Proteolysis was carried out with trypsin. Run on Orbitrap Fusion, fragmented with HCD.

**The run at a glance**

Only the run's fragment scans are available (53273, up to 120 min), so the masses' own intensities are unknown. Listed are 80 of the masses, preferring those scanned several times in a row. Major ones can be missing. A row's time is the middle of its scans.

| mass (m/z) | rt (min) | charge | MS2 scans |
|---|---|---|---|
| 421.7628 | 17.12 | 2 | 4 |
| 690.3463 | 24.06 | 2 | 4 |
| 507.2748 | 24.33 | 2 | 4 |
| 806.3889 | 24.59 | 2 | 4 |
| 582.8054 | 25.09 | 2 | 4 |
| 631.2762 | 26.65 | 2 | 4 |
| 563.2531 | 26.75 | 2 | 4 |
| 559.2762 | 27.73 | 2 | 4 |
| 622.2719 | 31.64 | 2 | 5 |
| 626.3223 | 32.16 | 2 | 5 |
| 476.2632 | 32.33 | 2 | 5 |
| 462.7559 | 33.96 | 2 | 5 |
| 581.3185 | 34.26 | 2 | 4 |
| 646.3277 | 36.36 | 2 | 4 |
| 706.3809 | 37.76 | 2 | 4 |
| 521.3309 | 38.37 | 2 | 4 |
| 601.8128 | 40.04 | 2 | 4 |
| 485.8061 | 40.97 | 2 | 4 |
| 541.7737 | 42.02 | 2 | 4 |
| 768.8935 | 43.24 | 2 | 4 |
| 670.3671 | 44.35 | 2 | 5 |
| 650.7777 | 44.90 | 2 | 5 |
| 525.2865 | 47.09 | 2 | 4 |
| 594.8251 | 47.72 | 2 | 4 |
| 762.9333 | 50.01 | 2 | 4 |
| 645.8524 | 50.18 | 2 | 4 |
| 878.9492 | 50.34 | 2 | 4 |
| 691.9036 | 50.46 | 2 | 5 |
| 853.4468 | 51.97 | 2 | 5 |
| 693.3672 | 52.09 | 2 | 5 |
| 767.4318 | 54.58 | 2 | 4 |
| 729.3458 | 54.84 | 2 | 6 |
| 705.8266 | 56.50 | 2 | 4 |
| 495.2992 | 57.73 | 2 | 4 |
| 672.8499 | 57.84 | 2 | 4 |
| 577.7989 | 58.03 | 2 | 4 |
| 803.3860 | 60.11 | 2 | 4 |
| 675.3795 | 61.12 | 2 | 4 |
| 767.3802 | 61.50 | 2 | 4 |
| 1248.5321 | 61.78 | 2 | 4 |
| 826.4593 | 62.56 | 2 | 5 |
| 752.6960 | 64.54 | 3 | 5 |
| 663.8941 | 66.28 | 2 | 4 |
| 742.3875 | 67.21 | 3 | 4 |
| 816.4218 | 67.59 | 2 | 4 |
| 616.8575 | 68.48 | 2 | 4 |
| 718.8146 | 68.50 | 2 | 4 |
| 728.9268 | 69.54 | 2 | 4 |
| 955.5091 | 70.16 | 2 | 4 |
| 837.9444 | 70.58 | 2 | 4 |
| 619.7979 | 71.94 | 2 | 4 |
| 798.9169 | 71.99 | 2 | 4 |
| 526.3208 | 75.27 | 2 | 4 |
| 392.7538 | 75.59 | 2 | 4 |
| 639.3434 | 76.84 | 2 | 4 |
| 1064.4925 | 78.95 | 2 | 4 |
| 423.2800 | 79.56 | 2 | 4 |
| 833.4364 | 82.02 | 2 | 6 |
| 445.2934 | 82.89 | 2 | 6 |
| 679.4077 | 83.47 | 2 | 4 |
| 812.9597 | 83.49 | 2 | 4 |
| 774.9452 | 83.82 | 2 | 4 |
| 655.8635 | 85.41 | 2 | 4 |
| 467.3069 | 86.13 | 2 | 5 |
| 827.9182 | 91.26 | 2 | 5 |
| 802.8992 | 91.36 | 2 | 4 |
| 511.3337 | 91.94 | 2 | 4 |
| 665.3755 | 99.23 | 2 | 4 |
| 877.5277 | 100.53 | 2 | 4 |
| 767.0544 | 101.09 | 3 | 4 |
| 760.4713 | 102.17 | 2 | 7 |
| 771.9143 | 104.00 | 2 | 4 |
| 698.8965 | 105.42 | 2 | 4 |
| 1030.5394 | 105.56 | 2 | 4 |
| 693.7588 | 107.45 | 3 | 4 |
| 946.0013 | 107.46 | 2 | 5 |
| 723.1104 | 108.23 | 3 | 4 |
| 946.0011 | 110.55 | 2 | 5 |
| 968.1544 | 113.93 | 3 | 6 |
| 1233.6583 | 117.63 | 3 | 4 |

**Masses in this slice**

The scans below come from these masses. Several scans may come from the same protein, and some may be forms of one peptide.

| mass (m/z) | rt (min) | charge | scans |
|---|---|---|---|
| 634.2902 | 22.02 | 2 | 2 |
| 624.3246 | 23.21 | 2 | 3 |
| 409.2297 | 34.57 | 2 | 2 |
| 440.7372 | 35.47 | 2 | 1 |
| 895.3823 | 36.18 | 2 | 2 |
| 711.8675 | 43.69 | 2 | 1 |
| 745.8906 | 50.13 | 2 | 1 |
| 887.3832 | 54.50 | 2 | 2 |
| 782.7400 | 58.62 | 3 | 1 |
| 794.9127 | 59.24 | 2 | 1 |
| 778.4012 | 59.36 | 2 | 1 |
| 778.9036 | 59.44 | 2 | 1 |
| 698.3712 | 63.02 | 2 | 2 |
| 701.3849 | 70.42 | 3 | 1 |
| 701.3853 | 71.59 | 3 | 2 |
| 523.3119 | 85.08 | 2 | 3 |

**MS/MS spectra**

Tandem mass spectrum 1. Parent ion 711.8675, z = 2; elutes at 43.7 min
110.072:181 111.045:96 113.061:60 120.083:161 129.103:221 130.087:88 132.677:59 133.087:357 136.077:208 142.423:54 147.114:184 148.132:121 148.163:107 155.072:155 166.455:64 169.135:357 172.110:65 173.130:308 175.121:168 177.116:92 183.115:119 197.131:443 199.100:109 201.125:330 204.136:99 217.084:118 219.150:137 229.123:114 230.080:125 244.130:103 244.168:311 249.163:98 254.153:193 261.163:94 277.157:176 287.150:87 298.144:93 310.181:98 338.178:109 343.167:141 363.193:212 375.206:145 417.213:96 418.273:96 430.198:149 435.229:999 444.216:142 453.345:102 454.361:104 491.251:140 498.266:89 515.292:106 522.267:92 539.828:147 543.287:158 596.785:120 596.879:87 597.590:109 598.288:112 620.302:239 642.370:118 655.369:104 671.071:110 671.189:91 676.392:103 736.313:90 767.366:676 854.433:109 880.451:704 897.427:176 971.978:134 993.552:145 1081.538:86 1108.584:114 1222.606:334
Assignment: VTDNLLFEQSEK
Estimated probability: 99%
Identified fragments:
120.083 imm F
129.103 y1-H2O
130.087 y1-NH3
147.114 y1
173.130 a2
183.115 b2-H2O
201.125 b2
298.144 b3-H2O
343.167 internal DNL
363.193 y3
430.198 b4
444.216 internal TDNL
491.251 y4
515.292 a5
543.287 b5
620.302 y5
767.366 y6
880.451 y7
1222.606 y10

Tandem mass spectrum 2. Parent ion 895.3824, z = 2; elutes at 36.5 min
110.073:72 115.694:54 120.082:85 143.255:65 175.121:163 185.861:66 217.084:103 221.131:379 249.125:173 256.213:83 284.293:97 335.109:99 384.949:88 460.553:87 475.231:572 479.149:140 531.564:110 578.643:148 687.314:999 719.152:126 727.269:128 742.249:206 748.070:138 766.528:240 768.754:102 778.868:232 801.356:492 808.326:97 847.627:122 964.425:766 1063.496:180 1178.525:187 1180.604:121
Assignment: TFDTM(ox)DVYNPDGQDR
Estimated probability: 99%
Identified fragments:
120.082 imm F
175.121 y1
217.084 internal DT
221.131 a2
249.125 b2
475.231 y4
479.149 internal DTM(ox)D
687.314 y6
727.269 b6
801.356 y7
808.326 b7-H2O
964.425 y8
1063.496 y9
1178.525 y10

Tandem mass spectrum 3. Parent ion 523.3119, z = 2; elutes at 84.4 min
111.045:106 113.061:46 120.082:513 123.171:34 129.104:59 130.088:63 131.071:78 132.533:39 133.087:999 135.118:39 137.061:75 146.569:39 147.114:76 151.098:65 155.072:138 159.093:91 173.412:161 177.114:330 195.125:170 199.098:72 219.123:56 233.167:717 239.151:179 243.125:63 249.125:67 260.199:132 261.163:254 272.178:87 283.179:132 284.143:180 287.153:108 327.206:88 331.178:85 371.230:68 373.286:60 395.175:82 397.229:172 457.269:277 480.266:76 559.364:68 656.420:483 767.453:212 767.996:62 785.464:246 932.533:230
Assignment: LFEPWIIK
Estimated probability: 99%
Identified fragments:
120.082 imm F
129.104 y1-H2O
130.088 y1-NH3
147.114 y1
159.093 imm W
233.167 a2
260.199 y2
261.163 b2
284.143 internal PW
373.286 y3
397.229 internal PWI
559.364 y4
656.420 y5
767.453 y6-H2O
785.464 y6
932.533 y7

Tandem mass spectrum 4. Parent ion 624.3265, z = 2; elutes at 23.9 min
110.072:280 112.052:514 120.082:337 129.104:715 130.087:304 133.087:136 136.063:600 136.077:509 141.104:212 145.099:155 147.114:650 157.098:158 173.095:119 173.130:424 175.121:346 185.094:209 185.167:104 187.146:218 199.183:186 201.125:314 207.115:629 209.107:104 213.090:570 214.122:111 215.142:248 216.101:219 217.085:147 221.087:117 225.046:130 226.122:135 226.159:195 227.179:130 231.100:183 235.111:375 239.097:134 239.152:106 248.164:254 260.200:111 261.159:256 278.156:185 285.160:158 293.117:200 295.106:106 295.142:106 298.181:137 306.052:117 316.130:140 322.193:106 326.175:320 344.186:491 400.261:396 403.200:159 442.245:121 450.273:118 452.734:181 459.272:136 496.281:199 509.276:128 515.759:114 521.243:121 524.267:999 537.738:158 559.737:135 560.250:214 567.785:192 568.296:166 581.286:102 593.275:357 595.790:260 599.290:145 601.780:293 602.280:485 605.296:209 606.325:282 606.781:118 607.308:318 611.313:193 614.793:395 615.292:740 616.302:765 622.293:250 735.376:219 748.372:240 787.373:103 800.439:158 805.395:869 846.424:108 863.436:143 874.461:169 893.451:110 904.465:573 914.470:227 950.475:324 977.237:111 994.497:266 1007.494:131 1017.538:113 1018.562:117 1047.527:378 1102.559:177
Assignment: ISPSQLTNEMK
Estimated probability: 99%
Identified fragments:
129.104 y1-H2O
130.087 y1-NH3
147.114 y1
173.130 a2
201.125 b2
278.156 y2
298.181 b3
515.759 y9-NH3²⁺
521.243 y4
524.267 y9²⁺
567.785 y10²⁺
622.293 y5
735.376 y6
846.424 y7-NH3
863.436 y7
950.475 y8
1047.527 y9

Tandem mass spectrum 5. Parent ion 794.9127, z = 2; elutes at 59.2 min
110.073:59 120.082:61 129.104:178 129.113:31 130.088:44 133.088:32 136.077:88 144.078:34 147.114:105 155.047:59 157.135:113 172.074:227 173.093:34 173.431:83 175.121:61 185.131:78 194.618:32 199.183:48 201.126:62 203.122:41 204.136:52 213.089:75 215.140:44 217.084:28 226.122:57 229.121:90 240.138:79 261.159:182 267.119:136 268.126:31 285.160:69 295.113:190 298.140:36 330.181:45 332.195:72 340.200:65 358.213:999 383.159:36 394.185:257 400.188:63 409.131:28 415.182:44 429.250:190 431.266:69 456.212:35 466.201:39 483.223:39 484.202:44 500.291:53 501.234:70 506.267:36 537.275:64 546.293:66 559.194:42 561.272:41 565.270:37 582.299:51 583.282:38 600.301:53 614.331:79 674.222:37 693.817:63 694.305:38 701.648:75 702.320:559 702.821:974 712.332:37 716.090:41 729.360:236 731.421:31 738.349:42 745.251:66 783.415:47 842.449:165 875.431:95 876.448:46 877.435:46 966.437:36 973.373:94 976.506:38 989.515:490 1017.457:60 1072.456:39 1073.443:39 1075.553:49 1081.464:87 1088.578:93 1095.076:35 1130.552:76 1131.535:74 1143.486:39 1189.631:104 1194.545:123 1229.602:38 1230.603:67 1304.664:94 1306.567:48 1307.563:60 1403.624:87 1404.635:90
Assignment: GNLDTVFIDNAAPGGK
Estimated probability: 99%
Identified fragments:
120.082 imm F
129.104 y1-H2O
130.088 y1-NH3
144.078 a2
147.114 y1
155.047 b2-NH3
172.074 b2
204.136 y2
226.122 internal APG
240.138 internal AAP
261.159 y3
285.160 b3
340.200 y4-H2O
358.213 y4
383.159 b4-NH3
400.188 b4
429.250 y5
483.223 b5-H2O
484.202 b5-NH3
500.291 y6
501.234 b5
582.299 b6-H2O
583.282 b6-NH3
600.301 b6
614.331 y7
712.332 y8-NH3
729.360 y8
842.449 y9
989.515 y10
1088.578 y11
1189.631 y12
1304.664 y13

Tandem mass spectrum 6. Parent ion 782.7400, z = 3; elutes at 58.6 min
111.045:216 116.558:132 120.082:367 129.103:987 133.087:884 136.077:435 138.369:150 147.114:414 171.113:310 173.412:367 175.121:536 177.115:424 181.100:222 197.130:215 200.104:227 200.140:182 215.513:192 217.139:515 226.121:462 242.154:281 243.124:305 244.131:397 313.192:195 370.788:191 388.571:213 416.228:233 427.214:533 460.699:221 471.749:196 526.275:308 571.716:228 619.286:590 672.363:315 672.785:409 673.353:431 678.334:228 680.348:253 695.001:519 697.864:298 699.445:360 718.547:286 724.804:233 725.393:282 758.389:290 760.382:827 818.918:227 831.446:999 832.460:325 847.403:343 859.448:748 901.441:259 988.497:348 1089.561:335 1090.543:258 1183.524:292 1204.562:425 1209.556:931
Assignment: KPSLGGYQPTLDTEVSFVHDR
Estimated probability: 99%
Identified fragments:
120.082 imm F
136.077 imm Y
175.121 y1
242.154 b5²⁺
313.192 b3
416.228 b8²⁺
427.214 y3
526.275 y4
673.353 y5
758.389 y13²⁺
760.382 y6
831.446 b8
859.448 y7
988.497 y8
1089.561 y9
1204.562 y10

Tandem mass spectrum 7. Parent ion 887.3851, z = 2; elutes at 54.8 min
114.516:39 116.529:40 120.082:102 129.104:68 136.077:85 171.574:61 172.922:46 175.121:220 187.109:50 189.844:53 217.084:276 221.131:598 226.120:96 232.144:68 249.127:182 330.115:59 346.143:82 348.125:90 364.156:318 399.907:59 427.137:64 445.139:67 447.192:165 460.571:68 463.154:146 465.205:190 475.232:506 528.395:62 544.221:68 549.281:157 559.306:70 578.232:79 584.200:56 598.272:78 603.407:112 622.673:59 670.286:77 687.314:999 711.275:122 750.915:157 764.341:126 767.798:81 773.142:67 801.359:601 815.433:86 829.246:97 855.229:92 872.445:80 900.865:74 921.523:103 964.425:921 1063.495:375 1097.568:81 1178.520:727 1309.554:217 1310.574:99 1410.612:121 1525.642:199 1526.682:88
Against scan 2, this peptide measures about 15.99 Da lighter. The peaks in common include that scan's b2, y1, y4, y6, y7, y8, y9 and y10. Shifted by that mass: scan 2's b6 to 711.275.
Assignment: TFDTMDVYNPDGQDR
Estimated probability: 99%
Identified fragments:
120.082 imm F
136.077 imm Y
175.121 y1
217.084 internal DT
221.131 a2
249.127 b2
330.115 internal DTM-H2O
346.143 b3-H2O
348.125 internal DTM
364.156 b3
447.192 b4-H2O
463.154 internal DTMD
465.205 b4
475.232 y4
578.232 b5-H2O
670.286 y6-NH3
687.314 y6
711.275 b6
801.359 y7
964.425 y8
1063.495 y9
1178.520 y10
1309.554 y11
1410.612 y12
1525.642 y13

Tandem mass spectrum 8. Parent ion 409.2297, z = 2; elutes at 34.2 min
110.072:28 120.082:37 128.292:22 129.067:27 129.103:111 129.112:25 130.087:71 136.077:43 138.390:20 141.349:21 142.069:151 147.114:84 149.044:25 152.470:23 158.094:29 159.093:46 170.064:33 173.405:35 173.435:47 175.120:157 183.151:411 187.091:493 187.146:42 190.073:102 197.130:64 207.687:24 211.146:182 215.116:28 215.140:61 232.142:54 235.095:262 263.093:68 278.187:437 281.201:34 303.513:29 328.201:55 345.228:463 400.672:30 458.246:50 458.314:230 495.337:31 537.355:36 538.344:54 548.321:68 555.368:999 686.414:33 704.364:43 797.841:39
Assignment: MMPILGR
Estimated probability: 99%
Identified fragments:
158.094 y1-NH3
175.120 y1
183.151 internal PI-CO
211.146 internal PI
215.116 y2-NH3
232.142 y2
235.095 a2
263.093 b2
278.187 y5²⁺
328.201 y3-NH3
345.228 y3
458.314 y4
538.344 y5-NH3
555.368 y5
686.414 y6

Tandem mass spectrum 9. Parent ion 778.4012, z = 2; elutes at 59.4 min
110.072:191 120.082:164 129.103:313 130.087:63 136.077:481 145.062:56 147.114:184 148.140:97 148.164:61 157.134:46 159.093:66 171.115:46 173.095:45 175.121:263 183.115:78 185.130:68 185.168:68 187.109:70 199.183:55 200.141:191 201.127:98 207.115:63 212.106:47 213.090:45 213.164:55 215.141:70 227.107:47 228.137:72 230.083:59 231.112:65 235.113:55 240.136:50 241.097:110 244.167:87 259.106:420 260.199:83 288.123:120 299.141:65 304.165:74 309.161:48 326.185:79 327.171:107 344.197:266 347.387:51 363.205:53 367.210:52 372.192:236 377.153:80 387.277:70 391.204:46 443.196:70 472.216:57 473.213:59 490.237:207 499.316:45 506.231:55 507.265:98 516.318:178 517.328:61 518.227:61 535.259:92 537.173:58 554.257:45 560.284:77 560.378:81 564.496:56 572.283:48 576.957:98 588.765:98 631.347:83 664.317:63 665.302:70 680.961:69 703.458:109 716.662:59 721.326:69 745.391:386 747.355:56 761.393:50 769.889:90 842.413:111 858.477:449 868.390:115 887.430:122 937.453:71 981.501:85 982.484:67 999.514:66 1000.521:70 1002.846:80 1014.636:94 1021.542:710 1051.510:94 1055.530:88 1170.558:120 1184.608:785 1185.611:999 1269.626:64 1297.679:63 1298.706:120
Assignment: GSNIYYINDEIVR
Estimated probability: 99%
Identified fragments:
136.077 imm Y
145.062 b2
175.121 y1
231.112 a3
241.097 b3-H2O
259.106 b3
344.197 a4
372.192 b4
387.277 y3
391.204 internal NIY
506.231 internal YIND
507.265 a5
516.318 y4
518.227 b5-NH3
535.259 b5
631.347 y5
745.391 y6
769.889 precursor-NH3²⁺
858.477 y7
1021.542 y8
1184.608 y9
1185.611 y9 iso1

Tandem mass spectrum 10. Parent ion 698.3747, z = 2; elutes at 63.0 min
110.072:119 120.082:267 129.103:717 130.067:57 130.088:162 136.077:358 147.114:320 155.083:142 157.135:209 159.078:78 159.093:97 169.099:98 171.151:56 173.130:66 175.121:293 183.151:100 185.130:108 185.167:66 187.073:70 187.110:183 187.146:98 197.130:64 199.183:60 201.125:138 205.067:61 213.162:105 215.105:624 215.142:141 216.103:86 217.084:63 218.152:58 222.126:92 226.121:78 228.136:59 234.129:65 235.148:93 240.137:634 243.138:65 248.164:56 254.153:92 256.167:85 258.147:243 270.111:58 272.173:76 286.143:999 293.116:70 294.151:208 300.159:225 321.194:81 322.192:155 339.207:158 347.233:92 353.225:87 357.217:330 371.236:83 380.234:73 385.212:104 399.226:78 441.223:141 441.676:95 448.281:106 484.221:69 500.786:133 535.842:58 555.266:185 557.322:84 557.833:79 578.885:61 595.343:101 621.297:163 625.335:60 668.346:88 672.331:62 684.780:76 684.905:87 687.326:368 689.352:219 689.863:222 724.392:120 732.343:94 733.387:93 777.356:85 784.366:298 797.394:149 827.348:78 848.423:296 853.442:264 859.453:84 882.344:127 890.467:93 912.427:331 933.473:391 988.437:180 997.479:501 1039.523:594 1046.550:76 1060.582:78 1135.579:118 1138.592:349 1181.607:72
Assignment: EKVWEEFTSLK
Estimated probability: 90%
Identified fragments:
120.082 imm F
129.103 y1-H2O
130.088 y1-NH3
147.114 y1
159.093 imm W
240.137 b2-H2O
258.147 b2
339.207 b3-H2O
347.233 y3
357.217 b3
448.281 y4
595.343 y5
625.335 y10-NH3²⁺
672.331 b5
689.352 precursor-H2O²⁺
689.863 precursor-NH3²⁺
724.392 y6
784.366 b6-NH3
853.442 y7
1039.523 y8
1138.592 y9

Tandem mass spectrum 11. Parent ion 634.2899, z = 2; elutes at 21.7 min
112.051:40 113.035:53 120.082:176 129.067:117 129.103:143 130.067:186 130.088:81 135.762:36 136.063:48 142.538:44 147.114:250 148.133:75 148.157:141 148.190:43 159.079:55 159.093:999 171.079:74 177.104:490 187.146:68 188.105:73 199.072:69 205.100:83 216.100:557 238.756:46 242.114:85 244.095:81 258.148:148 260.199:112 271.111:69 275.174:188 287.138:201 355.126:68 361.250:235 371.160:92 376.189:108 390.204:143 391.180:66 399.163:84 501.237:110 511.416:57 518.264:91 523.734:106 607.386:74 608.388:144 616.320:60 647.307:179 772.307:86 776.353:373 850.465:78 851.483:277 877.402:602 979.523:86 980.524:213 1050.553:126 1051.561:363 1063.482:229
Assignment: GFWTEEQDQK
Estimated probability: 99%
Identified fragments:
120.082 imm F
129.103 y1-H2O
130.088 y1-NH3
147.114 y1
159.093 imm W
177.104 a2
205.100 b2
244.095 internal QD
258.148 y2-NH3
275.174 y2
390.204 y3
391.180 b3
501.237 y4-NH3
518.264 y4
523.734 y8-NH3²⁺
647.307 y5
776.353 y6
877.402 y7
1063.482 y8
Another precursor seems to contribute: TNAENEFVTIK (2+, m/z 633.33): b2 216.100, y2 260.199, b3 287.138, y3 361.250, y5 607.386, y8 979.523, y9 1050.553

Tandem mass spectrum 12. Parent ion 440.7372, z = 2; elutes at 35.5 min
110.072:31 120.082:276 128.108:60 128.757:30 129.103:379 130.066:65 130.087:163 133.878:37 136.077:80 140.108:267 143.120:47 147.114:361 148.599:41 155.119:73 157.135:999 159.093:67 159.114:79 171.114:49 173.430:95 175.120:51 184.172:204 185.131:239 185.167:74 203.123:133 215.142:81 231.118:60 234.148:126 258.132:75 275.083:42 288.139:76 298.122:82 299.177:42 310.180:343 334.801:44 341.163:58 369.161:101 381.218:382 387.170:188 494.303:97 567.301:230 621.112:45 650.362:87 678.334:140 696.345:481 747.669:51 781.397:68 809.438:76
Assignment: ALEWAYK
Estimated probability: 99%
Identified fragments:
129.103 y1-H2O
130.087 y1-NH3
136.077 imm Y
147.114 y1
157.135 a2
159.093 imm W
185.131 b2
310.180 y2
369.161 internal EWA-H2O
381.218 y3
387.170 internal EWA
567.301 y4
678.334 y5-H2O
696.345 y5

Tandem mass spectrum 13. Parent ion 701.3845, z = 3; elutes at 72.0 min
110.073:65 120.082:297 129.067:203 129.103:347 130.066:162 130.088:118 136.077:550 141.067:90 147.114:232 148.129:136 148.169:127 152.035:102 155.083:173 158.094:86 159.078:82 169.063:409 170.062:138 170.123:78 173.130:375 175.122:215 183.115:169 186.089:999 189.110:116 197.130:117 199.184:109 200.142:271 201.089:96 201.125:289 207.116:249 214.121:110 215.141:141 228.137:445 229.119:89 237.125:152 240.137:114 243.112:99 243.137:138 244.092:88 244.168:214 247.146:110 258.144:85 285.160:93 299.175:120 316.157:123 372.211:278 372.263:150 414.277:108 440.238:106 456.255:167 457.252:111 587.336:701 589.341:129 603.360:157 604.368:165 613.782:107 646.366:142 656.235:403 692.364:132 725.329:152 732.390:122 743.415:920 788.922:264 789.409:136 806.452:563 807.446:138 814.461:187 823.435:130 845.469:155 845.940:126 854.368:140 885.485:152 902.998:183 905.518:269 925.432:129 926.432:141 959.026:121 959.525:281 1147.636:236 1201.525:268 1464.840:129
Assignment: GQLNINSEVEIVGFTEKPK
Estimated probability: 99%
Identified fragments:
120.082 imm F
129.103 y1-H2O
130.088 y1-NH3
147.114 y1
158.094 a2
169.063 b2-NH3
186.089 b2
244.168 y2
299.175 b3
372.263 y3
732.390 y6-NH3
788.922 y14²⁺
806.452 y7
845.469 y15²⁺
905.518 y8
959.026 y17²⁺
1147.636 y10

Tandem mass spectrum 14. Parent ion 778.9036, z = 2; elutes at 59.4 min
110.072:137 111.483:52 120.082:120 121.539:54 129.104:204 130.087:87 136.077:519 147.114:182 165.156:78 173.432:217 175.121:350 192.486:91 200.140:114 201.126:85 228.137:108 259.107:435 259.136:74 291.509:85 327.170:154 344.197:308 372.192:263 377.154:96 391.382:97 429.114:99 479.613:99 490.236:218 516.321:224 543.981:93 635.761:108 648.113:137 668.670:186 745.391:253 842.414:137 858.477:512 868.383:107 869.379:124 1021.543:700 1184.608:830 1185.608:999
Assignment: GSNIYYINDEIVR with an M+1 precursor
Estimated probability: 99%
Identified fragments:
136.077 imm Y
175.121 y1
200.140 internal NI-CO
228.137 internal NI
259.107 b3
344.197 a4
372.192 b4
516.321 y4
745.391 y6
858.477 y7
1021.543 y8
1184.608 y9
1185.608 y9 iso1

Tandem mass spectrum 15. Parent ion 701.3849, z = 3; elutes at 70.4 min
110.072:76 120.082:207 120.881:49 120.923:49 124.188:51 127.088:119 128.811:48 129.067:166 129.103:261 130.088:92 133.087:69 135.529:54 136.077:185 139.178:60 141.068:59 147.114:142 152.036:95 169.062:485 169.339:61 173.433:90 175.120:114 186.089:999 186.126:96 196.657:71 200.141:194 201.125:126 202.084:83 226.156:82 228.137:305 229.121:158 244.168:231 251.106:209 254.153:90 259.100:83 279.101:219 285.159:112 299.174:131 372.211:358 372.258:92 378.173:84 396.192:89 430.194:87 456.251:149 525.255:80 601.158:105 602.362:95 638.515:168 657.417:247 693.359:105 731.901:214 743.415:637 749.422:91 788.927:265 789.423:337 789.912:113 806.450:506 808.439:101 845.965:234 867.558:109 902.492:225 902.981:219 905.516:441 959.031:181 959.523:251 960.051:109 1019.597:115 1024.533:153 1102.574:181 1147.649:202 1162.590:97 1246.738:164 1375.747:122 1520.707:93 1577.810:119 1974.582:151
Same precursor as scan 13, but 2 min earlier. The peaks in common include scan 13's b3, y1, y2, y7, y8, y10, y14²⁺ and y17²⁺.
Assignment: GQLNINSEVEIVGFTEKPK
Estimated probability: 99%
Identified fragments:
120.082 imm F
129.103 y1-H2O
130.088 y1-NH3
147.114 y1
169.062 b2-NH3
186.089 b2
200.141 internal LN-CO
201.125 internal EV-CO
202.084 internal NS
226.156 y2-H2O
228.137 internal LN
229.121 internal EV
244.168 y2
299.174 b3
378.173 internal FTE
396.192 b4-NH3
456.251 internal TEKP
602.362 y5
731.901 y13²⁺
749.422 y6
788.927 y14²⁺
789.423 y7-NH3
806.450 y7
902.492 y16²⁺
905.516 y8
959.031 y17²⁺
1147.649 y10

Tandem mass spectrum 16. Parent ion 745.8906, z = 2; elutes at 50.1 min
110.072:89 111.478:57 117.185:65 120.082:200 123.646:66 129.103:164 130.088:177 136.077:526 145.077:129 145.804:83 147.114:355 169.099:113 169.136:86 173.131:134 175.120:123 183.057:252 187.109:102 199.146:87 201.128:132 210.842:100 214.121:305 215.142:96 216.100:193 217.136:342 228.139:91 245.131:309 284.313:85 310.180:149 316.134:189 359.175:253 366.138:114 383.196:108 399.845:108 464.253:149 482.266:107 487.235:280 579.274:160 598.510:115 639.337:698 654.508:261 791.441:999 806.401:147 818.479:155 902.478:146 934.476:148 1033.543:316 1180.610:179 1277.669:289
Assignment: VNPFNQPGVEVYK
Estimated probability: 90%
Identified fragments:
120.082 imm F
129.103 y1-H2O
130.088 y1-NH3
136.077 imm Y
147.114 y1
214.121 b2
217.136 internal PF-CO
245.131 internal PF
310.180 y2
359.175 internal NPF
383.196 internal PGVE
482.266 internal PGVEV
487.235 internal PFNQ
639.337 y11²⁺
791.441 y7
902.478 y8-NH3
1033.543 y9
1180.610 y10
1277.669 y11

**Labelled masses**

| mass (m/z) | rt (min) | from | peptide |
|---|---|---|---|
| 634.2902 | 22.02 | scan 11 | GFWTEEQDQK |
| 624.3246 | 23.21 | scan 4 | ISPSQLTNEMK |
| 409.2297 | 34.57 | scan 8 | MMPILGR |
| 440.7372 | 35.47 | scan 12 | ALEWAYK |
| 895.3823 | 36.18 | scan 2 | TFDTM(ox)DVYNPDGQDR |
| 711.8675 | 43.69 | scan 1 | VTDNLLFEQSEK |
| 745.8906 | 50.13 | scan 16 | VNPFNQPGVEVYK |
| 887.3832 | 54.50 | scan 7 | TFDTMDVYNPDGQDR |
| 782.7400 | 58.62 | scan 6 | KPSLGGYQPTLDTEVSFVHDR |
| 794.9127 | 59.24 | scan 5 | GNLDTVFIDNAAPGGK |
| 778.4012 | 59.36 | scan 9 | GSNIYYINDEIVR |
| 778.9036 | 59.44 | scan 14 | GSNIYYINDEIVR with an M+1 precursor |
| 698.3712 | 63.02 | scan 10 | EKVWEEFTSLK |
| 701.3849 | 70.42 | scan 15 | GQLNINSEVEIVGFTEKPK |
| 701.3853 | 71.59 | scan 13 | GQLNINSEVEIVGFTEKPK |
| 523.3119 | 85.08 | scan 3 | LFEPWIIK |